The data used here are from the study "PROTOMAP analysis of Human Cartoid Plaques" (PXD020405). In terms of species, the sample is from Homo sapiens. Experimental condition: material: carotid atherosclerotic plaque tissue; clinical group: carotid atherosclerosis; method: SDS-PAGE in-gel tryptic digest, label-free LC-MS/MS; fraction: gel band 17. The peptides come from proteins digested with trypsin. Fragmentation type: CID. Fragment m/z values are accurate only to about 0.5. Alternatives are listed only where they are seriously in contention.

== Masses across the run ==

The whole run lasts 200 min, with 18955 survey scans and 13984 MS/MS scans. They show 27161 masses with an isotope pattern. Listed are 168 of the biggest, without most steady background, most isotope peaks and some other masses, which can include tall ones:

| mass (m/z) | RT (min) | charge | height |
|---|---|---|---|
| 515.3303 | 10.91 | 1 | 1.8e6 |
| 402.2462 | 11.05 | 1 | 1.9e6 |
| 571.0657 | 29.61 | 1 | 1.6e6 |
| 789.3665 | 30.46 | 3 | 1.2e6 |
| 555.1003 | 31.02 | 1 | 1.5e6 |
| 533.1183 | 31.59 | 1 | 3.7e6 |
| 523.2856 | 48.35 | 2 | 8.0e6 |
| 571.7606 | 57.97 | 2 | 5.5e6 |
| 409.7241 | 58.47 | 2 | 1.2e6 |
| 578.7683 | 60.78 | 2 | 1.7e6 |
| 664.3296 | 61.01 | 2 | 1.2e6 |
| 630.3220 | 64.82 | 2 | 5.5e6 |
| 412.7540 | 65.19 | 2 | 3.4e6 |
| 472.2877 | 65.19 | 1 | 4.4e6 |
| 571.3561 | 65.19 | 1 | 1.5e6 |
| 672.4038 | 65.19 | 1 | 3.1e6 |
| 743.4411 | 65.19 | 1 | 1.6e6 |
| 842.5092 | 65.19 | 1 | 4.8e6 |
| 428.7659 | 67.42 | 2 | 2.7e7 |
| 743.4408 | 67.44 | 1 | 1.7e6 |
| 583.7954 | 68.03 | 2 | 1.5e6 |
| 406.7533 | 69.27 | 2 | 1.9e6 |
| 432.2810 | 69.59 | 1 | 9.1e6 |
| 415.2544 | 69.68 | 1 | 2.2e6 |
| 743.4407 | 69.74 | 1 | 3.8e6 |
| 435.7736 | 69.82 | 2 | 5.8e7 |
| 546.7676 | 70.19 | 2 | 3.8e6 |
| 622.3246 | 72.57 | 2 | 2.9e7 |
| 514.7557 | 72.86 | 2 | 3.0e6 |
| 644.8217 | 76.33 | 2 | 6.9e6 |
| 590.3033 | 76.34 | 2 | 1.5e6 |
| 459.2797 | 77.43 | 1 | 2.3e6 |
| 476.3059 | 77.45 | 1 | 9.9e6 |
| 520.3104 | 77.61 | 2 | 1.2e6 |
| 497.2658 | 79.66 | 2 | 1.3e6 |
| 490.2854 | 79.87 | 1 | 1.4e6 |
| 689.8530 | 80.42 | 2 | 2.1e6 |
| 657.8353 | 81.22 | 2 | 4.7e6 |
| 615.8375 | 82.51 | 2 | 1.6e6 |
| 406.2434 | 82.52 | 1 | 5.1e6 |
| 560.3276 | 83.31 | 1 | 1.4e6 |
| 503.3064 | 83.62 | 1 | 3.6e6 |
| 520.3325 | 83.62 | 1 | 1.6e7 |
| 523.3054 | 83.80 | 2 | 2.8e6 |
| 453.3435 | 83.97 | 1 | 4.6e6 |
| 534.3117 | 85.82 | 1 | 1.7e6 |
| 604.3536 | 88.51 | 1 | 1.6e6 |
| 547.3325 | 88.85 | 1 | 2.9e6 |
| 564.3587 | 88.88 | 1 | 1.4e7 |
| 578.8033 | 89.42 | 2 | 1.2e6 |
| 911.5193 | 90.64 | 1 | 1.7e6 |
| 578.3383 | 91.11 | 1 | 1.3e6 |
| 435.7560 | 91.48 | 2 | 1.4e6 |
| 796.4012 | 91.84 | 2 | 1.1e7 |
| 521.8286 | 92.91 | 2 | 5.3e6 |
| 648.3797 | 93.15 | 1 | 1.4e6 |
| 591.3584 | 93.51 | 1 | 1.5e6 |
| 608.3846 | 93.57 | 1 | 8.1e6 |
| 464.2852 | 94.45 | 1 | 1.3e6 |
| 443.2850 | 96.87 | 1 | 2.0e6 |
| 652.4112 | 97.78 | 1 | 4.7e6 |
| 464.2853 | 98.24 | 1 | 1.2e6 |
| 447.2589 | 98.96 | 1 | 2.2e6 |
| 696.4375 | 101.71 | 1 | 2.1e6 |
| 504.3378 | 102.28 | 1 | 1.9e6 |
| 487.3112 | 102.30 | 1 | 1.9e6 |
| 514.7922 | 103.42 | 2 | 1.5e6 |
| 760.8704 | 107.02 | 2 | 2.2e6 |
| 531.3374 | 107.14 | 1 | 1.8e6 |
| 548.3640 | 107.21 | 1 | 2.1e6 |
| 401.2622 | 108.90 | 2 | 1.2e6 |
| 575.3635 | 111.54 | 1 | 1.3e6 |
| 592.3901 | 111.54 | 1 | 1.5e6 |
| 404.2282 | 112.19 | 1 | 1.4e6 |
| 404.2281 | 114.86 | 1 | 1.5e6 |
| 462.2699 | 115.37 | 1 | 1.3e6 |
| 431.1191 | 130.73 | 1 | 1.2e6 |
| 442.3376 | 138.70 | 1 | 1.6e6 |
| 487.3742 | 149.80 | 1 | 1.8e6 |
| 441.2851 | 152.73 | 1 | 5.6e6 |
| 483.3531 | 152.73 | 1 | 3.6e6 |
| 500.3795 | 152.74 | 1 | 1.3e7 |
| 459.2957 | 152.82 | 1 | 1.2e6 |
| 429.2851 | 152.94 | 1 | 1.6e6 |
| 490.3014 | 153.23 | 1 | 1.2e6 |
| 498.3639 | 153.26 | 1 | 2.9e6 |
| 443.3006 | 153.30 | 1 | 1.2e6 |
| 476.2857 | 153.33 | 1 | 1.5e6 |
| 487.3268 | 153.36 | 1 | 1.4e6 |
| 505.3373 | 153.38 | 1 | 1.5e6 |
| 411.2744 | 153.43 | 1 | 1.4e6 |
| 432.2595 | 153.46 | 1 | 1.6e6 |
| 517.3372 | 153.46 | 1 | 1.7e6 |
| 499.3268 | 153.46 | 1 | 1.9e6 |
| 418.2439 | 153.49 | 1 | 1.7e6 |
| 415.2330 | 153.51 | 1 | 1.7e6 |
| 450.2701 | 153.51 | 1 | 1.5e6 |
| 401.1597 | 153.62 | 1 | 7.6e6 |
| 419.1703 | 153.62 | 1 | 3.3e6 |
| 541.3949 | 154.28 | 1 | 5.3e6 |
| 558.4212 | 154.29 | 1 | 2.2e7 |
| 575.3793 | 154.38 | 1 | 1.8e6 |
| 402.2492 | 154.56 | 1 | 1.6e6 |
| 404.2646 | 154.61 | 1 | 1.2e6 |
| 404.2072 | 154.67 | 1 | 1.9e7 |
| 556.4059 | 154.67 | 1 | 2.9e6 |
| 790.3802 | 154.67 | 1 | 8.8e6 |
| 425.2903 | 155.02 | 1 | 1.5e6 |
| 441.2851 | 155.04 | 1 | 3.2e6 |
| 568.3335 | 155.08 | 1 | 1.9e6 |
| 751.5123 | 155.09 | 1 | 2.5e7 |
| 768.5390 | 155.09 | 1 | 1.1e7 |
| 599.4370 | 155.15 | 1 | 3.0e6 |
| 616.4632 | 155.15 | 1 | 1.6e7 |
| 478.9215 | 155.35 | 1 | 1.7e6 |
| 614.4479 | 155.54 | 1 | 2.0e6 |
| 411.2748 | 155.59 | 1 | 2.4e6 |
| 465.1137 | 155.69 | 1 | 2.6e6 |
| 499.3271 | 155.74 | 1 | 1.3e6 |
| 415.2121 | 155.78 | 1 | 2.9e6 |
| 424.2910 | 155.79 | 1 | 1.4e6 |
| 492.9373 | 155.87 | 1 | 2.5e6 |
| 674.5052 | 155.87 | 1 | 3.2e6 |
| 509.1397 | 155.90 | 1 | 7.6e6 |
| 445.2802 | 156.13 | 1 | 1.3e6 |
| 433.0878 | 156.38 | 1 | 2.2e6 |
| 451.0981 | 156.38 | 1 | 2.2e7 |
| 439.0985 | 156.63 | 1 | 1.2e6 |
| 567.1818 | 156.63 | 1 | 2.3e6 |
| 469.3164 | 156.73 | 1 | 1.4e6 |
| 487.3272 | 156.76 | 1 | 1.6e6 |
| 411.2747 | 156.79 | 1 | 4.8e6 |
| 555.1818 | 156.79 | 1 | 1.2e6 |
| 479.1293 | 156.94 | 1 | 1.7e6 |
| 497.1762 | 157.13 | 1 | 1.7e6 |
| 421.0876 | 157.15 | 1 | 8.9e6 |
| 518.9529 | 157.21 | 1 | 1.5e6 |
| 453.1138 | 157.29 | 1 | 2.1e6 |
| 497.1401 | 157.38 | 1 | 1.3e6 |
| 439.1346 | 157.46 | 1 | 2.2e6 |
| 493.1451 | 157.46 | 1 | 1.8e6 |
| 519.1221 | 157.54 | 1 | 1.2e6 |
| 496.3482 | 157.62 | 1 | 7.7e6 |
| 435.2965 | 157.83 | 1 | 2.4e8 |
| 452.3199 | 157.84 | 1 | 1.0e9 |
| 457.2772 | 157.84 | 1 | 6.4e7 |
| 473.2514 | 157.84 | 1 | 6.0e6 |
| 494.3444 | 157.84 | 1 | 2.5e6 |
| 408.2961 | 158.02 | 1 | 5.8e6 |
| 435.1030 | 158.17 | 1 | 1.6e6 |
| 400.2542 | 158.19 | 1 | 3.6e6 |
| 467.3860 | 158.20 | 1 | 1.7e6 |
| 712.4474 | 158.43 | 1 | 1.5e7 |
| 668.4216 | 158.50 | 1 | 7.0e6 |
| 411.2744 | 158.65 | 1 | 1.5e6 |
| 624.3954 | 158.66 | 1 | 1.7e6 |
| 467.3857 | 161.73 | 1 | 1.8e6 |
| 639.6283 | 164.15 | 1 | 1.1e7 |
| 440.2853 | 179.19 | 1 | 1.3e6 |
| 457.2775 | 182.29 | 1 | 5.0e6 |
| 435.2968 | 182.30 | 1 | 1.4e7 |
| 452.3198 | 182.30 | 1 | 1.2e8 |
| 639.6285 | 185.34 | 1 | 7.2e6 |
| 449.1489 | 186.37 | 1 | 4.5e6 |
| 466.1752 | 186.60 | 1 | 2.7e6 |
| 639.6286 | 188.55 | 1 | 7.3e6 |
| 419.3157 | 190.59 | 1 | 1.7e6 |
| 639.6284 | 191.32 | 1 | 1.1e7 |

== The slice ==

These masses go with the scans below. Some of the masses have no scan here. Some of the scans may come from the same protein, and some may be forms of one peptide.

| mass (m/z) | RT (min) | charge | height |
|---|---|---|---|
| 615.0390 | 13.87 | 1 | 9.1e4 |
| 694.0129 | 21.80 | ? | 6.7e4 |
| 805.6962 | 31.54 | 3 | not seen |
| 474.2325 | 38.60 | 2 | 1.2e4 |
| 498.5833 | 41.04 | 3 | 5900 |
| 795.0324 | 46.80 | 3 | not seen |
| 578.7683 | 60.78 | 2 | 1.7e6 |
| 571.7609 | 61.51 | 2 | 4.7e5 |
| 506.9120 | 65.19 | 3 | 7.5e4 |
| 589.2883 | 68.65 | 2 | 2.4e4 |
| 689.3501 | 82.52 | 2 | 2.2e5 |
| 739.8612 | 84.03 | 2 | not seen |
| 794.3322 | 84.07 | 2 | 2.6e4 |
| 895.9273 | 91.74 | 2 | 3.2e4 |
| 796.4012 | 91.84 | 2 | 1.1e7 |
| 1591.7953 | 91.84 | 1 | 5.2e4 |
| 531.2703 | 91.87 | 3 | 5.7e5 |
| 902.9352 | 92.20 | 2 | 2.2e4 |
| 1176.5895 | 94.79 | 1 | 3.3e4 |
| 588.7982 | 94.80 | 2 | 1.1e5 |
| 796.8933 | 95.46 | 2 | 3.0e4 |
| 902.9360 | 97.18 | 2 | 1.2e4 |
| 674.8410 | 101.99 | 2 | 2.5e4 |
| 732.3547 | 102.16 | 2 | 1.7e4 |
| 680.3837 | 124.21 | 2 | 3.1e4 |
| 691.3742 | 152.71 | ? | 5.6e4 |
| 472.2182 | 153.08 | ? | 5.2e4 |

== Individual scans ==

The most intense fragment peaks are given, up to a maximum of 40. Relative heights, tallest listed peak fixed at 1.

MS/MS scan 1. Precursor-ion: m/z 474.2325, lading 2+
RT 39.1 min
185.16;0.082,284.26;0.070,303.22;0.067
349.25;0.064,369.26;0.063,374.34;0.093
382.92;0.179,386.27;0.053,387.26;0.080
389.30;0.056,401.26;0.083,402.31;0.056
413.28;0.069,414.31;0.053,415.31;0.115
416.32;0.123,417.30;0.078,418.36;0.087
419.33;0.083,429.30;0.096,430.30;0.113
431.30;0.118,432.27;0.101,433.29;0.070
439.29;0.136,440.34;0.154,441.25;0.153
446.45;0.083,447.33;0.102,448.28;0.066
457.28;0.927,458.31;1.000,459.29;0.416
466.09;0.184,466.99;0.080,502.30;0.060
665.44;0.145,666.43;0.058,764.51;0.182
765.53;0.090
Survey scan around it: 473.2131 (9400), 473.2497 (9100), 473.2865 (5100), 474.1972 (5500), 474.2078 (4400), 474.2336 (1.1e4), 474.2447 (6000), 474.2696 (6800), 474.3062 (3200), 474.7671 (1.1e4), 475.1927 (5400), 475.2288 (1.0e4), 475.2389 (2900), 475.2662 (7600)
Putative peptide: [Acetyl]-MELSAAAGR 0.50
Peak identities: 374.34 y4, 416.32 b3

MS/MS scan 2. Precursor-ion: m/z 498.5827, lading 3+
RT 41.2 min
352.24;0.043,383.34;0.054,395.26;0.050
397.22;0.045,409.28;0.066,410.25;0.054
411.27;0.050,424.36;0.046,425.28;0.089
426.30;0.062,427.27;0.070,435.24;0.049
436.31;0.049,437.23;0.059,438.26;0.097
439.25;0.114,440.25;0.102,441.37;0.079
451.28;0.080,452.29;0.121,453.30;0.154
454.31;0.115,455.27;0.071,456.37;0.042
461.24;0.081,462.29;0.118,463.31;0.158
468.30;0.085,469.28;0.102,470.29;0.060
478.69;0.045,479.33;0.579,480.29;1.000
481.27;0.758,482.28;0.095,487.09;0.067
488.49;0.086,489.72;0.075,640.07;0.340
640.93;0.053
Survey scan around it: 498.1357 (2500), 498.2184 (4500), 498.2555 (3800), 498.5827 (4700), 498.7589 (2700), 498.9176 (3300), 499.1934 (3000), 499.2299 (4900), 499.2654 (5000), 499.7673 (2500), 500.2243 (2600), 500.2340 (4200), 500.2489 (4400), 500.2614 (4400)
Putative peptide: GEFEAGISKNGQTR 0.65
Peak identities: 461.24 y4, 452.29 y8^2+, 463.31 b4

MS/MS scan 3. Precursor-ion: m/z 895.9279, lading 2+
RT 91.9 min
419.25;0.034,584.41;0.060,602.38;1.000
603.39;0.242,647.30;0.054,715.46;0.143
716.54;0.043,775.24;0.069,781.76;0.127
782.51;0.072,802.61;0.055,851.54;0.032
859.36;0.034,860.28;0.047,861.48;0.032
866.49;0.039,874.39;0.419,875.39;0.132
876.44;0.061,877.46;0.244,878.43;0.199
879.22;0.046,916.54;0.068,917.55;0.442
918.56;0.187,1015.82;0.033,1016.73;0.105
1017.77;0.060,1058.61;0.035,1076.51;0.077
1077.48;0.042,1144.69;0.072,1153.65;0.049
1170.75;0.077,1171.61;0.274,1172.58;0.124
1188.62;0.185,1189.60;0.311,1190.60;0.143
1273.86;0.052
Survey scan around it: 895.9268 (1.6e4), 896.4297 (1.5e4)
Putative peptide: HC[Carbamidomethyl]EC[Carbamidomethyl]TWDSKLILTK 0.25
Peak identities: 715.46 y6, 802.61 y7, 917.55 y8, 874.39 b6, 1076.51 b8, 716.54 y6 isotope, 875.39 b6 isotope, 918.56 y8 isotope, 1077.48 b8 isotope

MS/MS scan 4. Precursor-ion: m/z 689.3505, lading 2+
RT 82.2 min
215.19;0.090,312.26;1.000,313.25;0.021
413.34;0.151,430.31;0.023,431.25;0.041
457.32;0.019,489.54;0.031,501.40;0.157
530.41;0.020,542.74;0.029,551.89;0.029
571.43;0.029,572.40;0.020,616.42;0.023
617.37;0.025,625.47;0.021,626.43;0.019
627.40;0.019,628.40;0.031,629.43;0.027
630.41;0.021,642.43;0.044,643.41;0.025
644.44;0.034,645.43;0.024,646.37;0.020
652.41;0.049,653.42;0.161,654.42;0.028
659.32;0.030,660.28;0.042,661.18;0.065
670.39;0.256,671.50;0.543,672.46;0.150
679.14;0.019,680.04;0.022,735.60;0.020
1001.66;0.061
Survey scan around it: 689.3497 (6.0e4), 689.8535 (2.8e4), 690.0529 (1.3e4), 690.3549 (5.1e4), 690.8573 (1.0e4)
Putative peptide: NRGAGGFGGGGGTRR with an M+1 precursor 0.60
Peak identities: none made

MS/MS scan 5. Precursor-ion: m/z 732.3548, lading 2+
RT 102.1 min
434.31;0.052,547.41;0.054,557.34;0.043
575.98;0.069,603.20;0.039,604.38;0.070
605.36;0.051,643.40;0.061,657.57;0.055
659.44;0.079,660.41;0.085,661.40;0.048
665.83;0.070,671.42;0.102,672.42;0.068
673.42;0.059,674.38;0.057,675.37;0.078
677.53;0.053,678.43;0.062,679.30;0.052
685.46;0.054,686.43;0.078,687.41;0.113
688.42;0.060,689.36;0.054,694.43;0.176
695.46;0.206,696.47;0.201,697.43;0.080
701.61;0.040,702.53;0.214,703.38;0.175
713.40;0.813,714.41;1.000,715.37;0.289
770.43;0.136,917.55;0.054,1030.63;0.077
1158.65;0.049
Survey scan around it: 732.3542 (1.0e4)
Putative peptide: LEQGENVFLQATD 0.90
Peak identities: 434.31 y4, 547.41 y5, 694.43 y6, 557.34 b5, 671.42 b6, 770.43 b7, 917.55 b8, 1030.63 b9, 1158.65 b10, 677.53 y6-NH3, 643.40 a6

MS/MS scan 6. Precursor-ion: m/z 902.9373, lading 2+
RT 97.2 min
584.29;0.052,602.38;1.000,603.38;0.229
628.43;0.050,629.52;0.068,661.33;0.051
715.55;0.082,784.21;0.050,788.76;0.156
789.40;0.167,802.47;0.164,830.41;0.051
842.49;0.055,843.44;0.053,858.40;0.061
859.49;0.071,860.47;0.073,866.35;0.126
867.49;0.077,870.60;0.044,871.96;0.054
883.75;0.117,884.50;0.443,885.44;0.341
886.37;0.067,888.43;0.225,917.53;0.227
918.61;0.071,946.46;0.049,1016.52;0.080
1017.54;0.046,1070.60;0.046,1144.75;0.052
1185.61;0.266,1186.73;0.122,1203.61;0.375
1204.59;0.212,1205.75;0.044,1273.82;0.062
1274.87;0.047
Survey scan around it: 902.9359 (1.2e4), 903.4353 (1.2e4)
Putative peptide: none found

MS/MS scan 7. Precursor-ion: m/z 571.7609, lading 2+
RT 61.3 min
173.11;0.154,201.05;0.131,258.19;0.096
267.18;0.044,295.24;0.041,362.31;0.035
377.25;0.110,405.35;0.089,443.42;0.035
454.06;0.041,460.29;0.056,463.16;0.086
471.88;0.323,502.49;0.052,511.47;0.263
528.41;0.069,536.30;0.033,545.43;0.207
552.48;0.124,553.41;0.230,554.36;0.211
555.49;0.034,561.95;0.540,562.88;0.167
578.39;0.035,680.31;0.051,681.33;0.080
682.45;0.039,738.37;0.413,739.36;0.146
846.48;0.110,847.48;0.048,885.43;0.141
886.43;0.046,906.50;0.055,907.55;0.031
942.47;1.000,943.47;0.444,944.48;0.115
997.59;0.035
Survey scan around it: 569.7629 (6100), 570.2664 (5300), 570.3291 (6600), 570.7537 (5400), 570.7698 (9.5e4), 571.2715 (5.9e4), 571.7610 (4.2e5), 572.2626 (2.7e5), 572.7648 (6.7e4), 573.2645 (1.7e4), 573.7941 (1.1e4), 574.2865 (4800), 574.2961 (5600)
Putative peptide: SLGFC[Carbamidomethyl]DTTNK 0.99
Peak identities: 362.31 y3, 463.16 y4, 578.39 y5, 738.37 y6, 885.43 y7, 443.42 y7^2+, 942.47 y8, 471.88 y8^2+, 528.41 y9^2+, 201.05 b2, 258.19 b3, 405.35 b4, 680.31 b6, 173.11 a2, 377.25 a4, 739.36 y6 isotope, 886.43 y7 isotope, 943.47 y8 isotope

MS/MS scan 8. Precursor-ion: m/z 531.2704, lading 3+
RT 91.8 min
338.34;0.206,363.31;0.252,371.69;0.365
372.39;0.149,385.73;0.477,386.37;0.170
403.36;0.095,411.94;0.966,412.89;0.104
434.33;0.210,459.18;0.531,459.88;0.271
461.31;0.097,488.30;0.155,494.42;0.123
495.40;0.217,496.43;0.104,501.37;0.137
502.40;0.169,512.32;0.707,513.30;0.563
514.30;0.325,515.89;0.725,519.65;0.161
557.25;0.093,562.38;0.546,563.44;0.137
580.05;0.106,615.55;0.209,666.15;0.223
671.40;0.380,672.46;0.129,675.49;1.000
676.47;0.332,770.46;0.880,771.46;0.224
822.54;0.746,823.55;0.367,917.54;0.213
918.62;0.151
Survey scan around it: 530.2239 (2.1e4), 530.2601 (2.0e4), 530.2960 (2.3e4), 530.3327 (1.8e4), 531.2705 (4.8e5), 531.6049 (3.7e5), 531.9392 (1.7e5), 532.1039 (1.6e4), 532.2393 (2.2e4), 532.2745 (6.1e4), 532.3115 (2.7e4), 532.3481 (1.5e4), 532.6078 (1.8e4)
Against scan 5, this peptide measures about 128.09 Da heavier. Shared peaks include that scan's b5, b6, b7 and b8. Shifted by that mass: that scan's y4 to 562.38 (y5 here), y5 to 675.49 (y6 here), y6 to 822.54 (y7 here).
Putative peptide: LEQGENVFLQATDK 0.99
Peak identities: 363.31 y3, 434.33 y4, 562.38 y5, 675.49 y6, 338.34 y6^2+, 822.54 y7, 411.94 y7^2+, 461.31 y8^2+, 557.25 b5, 671.40 b6, 770.46 b7, 385.73 b7^2+, 917.54 b8, 459.18 b8^2+, 515.89 b9^2+, 580.05 b10^2+, 615.55 b11^2+, 666.15 b12^2+, 563.44 y5 isotope, 672.46 b6 isotope, 676.47 y6 isotope, 771.46 b7 isotope, 823.55 y7 isotope, 918.62 b8 isotope

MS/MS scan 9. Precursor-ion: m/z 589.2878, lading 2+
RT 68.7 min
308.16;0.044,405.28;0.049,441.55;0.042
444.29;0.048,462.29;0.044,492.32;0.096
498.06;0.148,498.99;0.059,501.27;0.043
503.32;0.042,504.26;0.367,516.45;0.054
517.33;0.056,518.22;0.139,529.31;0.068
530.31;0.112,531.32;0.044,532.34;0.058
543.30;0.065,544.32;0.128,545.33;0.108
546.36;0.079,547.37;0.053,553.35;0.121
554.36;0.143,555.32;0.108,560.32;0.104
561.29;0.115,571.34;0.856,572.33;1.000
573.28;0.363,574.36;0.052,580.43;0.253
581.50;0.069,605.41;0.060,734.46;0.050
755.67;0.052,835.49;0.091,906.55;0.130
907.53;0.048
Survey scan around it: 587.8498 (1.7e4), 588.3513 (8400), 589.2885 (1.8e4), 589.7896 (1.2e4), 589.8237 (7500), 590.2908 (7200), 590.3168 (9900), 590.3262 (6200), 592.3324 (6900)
Putative peptide: GN[Deamidated]VATEISTER 0.95
Peak identities: 405.28 y3, 492.32 y4, 605.41 y5, 734.46 y6, 835.49 y7, 906.55 y8, 503.32 y9^2+, 444.29 b5, 580.43 parent-H2O^2+, 907.53 y8 isotope

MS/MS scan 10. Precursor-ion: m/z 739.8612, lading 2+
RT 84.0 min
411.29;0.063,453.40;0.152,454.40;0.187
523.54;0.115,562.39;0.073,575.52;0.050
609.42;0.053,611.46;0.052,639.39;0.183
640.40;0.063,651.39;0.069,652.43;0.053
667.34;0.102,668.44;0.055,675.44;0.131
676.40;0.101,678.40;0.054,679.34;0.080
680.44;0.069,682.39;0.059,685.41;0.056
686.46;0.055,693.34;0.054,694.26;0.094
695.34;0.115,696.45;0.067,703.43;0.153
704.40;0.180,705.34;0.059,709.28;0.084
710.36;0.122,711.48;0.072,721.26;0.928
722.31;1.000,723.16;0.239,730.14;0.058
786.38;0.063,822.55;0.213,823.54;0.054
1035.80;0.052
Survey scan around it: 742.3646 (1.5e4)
Against scan 8, this peptide measures about 113.08 Da lighter. Recurring here: scan 8's y5, y6 and y7.
Putative peptide: EQGENVFLQATDK 0.85
Peak identities: 562.39 y5, 675.44 y6, 822.55 y7, 1035.80 y9, 611.46 y11^2+, 639.39 b6-H2O, 786.38 b7-H2O, 823.54 y7 isotope

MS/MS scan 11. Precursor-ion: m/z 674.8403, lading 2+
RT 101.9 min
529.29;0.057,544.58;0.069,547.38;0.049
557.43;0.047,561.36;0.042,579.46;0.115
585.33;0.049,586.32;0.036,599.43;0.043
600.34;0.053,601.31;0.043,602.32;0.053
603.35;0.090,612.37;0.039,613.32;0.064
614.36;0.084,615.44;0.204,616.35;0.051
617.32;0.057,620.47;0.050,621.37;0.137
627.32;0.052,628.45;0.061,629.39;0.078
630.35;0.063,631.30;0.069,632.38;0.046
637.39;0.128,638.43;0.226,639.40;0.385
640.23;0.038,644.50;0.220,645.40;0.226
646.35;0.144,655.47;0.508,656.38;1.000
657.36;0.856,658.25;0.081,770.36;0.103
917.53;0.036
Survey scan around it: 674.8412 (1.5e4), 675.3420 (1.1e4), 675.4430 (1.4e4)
Putative peptide: LEQGENVFLQAT 0.35
Peak identities: 579.46 y5, 557.43 b5, 770.36 b7, 917.53 b8, 561.36 y5-H2O, 529.29 a5

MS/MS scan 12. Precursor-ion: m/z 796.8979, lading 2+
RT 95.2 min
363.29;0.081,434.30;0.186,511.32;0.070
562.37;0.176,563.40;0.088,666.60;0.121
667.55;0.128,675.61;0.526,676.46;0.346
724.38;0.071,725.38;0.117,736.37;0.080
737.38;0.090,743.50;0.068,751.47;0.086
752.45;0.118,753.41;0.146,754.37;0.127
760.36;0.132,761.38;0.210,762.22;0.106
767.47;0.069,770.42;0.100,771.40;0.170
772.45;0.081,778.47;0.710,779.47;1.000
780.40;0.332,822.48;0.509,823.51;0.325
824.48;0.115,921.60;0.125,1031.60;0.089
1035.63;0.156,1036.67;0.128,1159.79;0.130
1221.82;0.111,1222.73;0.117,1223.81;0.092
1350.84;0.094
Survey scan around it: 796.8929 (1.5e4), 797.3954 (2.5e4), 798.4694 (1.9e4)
Putative peptide: LEQ[Deamidated]GENVFLQATDK 0.45 / LEQGEN[Deamidated]VFLQATDK 0.40
Peak identities (top candidate): 363.29 y3, 434.30 y4, 562.37 y5, 822.48 y7, 921.60 y8, 1035.63 y9, 1221.82 y11, 1350.84 y12, 771.40 b7, 1031.60 b9, 1159.79 b10, 753.41 b7-H2O, 743.50 a7, 675.61 y6 or y12^2+, 563.40 y5 isotope, 772.45 b7 isotope, 823.51 y7 isotope, 1036.67 y9 isotope

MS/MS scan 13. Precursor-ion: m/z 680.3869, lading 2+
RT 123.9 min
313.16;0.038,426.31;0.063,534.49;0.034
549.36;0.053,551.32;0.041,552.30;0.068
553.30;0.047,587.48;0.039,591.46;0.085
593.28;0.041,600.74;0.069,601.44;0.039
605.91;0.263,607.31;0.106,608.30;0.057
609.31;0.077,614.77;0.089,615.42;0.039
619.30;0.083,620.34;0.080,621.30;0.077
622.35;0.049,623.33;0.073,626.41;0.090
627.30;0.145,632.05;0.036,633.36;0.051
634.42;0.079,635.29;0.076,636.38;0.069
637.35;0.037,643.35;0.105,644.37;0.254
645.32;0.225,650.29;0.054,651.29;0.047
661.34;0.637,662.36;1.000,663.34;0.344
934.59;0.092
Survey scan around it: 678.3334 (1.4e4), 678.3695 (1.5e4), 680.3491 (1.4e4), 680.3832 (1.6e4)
Putative peptide: IAQLPLTGSM[Oxidation]SII 0.35
Peak identities: 623.33 y6, 934.59 y9, 313.16 b3, 426.31 b4, 619.30 b6-NH3

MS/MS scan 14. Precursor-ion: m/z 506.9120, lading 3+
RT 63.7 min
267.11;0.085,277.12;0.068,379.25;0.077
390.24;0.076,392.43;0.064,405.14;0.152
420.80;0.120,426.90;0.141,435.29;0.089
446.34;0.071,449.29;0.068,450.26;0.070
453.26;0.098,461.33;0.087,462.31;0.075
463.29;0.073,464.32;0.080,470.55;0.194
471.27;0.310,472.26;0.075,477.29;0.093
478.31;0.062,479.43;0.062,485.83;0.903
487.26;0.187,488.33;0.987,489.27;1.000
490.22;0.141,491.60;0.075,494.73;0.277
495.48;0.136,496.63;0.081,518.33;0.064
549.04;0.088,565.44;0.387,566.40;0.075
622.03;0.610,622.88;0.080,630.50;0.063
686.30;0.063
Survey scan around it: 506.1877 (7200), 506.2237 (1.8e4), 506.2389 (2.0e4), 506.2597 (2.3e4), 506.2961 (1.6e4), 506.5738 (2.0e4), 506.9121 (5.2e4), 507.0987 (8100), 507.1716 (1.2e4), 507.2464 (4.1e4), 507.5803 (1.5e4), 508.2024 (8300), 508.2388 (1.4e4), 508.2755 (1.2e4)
Putative peptide: none found

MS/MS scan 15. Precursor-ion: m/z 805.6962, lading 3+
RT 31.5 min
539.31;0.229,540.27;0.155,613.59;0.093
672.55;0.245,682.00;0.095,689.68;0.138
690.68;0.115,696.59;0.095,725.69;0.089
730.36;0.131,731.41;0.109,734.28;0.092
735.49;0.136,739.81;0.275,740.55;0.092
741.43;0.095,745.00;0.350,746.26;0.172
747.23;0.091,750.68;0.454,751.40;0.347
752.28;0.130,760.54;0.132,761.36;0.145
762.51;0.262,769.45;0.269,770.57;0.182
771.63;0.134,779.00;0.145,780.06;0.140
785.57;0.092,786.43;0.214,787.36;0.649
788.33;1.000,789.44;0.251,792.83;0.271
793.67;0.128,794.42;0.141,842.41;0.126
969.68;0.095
Putative peptide: no peptide assigned

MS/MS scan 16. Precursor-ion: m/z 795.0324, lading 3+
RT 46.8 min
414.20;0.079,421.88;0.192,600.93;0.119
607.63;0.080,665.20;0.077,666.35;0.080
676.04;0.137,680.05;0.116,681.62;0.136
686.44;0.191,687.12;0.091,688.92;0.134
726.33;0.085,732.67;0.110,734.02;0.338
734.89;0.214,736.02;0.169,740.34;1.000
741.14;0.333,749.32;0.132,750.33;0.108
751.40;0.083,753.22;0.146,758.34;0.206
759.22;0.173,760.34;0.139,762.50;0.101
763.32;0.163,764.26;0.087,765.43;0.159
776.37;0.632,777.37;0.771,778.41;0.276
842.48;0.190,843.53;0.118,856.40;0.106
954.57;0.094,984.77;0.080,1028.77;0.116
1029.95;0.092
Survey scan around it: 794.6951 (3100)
Putative peptide: EPGGYAAAGSGGAGGVSGGGSSLAAM[Oxidation]GGR with an M+1 precursor 0.45 / NYYIAAEEISWDYSEFVQR 0.05
Peak identities (top candidate): none made

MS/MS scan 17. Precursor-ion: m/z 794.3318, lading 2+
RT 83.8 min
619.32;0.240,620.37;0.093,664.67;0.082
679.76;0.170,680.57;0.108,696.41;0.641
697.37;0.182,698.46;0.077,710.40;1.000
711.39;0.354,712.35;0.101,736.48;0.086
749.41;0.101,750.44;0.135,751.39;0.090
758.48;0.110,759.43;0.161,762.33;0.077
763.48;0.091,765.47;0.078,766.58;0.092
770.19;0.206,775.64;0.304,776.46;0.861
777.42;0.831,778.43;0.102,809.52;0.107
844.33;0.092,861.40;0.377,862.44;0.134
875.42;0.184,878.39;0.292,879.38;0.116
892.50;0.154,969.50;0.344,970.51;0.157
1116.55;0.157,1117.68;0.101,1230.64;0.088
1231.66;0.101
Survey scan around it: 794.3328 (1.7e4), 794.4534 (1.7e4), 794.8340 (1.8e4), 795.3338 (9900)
Putative peptide: DNQNFC[Carbamidomethyl]VPC[Propionamide]YEK 0.70
Peak identities: 710.40 y5, 809.52 y6, 969.50 y7, 1116.55 y8, 1230.64 y9, 619.32 b5, 878.39 b7, 762.33 b6-NH3, 861.40 b7-NH3, 620.37 b5 isotope, 711.39 y5 isotope, 862.44 b7-NH3 isotope, 879.38 b7 isotope, 970.51 y7 isotope, 1117.68 y8 isotope

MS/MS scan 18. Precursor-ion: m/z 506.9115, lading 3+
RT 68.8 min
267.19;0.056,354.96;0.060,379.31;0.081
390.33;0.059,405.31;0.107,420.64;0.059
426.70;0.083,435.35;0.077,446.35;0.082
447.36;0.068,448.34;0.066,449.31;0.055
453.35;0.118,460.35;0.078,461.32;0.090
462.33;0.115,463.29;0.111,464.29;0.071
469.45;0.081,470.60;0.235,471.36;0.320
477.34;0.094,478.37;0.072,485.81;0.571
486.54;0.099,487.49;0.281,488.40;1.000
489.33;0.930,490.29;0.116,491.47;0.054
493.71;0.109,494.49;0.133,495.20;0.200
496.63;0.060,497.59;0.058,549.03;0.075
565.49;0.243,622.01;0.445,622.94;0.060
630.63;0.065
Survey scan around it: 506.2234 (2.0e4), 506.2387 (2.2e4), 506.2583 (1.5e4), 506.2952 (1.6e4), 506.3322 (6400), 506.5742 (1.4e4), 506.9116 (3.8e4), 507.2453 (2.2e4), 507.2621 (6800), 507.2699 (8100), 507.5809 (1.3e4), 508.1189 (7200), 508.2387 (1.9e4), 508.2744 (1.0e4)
Putative peptide: M[Oxidation]QQNIQELEEQL 0.25
Peak identities: none made

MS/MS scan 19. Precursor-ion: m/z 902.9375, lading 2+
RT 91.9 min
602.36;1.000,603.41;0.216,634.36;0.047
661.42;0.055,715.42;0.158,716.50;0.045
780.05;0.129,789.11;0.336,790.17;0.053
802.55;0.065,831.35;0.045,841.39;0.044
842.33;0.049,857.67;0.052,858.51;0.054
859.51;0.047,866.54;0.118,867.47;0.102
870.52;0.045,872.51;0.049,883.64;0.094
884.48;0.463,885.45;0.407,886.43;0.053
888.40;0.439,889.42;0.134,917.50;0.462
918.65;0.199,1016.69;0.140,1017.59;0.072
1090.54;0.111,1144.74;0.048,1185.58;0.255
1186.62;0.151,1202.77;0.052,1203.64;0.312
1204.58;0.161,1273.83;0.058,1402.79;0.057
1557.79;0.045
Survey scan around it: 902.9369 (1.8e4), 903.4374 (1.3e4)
Putative peptide: HC[Propionamide]EC[Carbamidomethyl]TWDSKLILTK 0.20 / EEISGSGTQPGGAKEETK 0.10
Peak identities (top candidate): 715.42 y6, 802.55 y7, 917.50 y8, 888.40 b6, 1090.54 b8, 1557.79 b12, 716.50 y6 isotope, 889.42 b6 isotope, 918.65 y8 isotope

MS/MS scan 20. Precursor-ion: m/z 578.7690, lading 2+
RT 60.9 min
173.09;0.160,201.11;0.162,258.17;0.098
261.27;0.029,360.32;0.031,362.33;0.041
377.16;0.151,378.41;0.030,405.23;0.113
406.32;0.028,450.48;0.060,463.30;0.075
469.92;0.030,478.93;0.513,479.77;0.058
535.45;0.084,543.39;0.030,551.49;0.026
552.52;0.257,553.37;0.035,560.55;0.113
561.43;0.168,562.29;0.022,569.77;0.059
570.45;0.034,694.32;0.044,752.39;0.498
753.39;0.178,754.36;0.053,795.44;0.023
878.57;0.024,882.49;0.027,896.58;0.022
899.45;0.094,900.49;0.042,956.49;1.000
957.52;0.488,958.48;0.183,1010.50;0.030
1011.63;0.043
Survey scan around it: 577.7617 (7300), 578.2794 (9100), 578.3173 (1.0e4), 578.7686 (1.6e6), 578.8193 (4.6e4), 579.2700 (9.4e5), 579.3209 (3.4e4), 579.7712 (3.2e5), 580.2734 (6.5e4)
Putative peptide: unassigned

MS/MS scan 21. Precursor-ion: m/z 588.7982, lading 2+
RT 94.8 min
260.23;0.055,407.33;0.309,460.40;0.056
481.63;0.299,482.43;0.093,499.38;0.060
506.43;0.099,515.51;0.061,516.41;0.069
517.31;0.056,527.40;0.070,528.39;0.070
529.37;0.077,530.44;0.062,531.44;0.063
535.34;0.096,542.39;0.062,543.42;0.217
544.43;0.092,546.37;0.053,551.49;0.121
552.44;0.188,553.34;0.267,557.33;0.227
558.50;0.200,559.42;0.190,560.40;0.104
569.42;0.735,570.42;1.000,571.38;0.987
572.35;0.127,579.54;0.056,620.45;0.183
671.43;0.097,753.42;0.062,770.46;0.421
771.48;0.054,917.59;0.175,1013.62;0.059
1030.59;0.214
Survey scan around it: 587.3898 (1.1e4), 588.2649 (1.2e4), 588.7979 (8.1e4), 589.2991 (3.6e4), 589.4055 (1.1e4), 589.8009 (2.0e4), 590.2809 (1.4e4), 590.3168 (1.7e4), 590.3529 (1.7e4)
Compared with scan 5, the neutral mass is about 287.11 Da lighter. Shared peaks include that scan's b5, b6, b7, b8 and b9. Moved by the same mass: that scan's y5 to 260.23 (y2 here), y6 to 407.33 (y3 here).
Putative peptide: LEQGENVFLQ 0.99
Peak identities: 260.23 y2, 407.33 y3, 506.43 y4, 620.45 y5, 557.33 b5, 671.43 b6, 770.46 b7, 917.59 b8, 1030.59 b9, 753.42 b7-NH3, 1013.62 b9-NH3, 529.37 a5, 771.48 b7 isotope

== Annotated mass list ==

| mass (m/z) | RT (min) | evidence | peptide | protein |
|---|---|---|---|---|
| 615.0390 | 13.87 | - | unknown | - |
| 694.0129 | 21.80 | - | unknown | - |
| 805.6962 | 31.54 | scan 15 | unknown | - |
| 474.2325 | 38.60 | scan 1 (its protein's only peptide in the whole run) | [Acetyl]-MELSAAAGR (uncertain) | LINC00473, if the peptide is right (rests on one peptide) |
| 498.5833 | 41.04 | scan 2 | GEFEAGISKNGQTR (uncertain) | EEF1A1 (or a close relative), if the peptide is right |
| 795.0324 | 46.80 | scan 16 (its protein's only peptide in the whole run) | EPGGYAAAGSGGAGGVSGGGSSLAAM[Oxidation]GGR with an M+1 precursor (only a guess) | GATA6, if the peptide is right (rests on one peptide) |
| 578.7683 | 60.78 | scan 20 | unknown | - |
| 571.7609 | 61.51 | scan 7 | SLGFC[Carbamidomethyl]DTTNK | C1QA |
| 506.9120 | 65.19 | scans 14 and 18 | M[Oxidation]QQNIQELEEQL (only a guess) | MYH9, if the peptide is right |
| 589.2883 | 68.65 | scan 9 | GN[Deamidated]VATEISTER | APOB |
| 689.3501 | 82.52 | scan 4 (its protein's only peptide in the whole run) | NRGAGGFGGGGGTRR with an M+1 precursor (uncertain) | ALYREF, if the peptide is right (rests on one peptide) |
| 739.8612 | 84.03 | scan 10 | EQGENVFLQATDK | C1QB |
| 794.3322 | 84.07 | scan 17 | DNQNFC[Carbamidomethyl]VPC[Propionamide]YEK (uncertain) | FHL2, if the peptide is right |
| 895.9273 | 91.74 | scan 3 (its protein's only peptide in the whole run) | HC[Carbamidomethyl]EC[Carbamidomethyl]TWDSKLILTK (only a guess) | C7orf78, if the peptide is right (rests on one peptide) |
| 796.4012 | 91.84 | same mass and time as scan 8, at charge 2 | LEQGENVFLQATDK | C1QB |
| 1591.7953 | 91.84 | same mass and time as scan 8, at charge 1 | LEQGENVFLQATDK | C1QB |
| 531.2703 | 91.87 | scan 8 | LEQGENVFLQATDK | C1QB |
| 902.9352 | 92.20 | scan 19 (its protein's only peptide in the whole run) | HC[Propionamide]EC[Carbamidomethyl]TWDSKLILTK (only a guess) | C7orf78, if the peptide is right (rests on one peptide) |
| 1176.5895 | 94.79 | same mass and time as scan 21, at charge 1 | LEQGENVFLQ | C1QB |
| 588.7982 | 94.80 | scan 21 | LEQGENVFLQ | C1QB |
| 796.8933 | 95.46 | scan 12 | LEQ[Deamidated]GENVFLQATDK (site uncertain) | C1QB |
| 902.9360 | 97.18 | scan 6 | unknown | - |
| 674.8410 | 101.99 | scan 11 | LEQGENVFLQAT (only a guess) | C1QB, if the peptide is right |
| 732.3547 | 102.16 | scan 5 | LEQGENVFLQATD | C1QB |
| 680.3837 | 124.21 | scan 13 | IAQLPLTGSM[Oxidation]SII (only a guess) | SERPINF1, if the peptide is right |
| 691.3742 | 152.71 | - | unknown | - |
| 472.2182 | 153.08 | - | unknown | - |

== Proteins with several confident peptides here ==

- Scans 5, 8, 10, 12 and 21: 4 peptides of Complement C1q subcomponent subunit B (C1QB, P02746). These scans cover residues 216-229 of its 253 residues. Scan 11 may belong here too.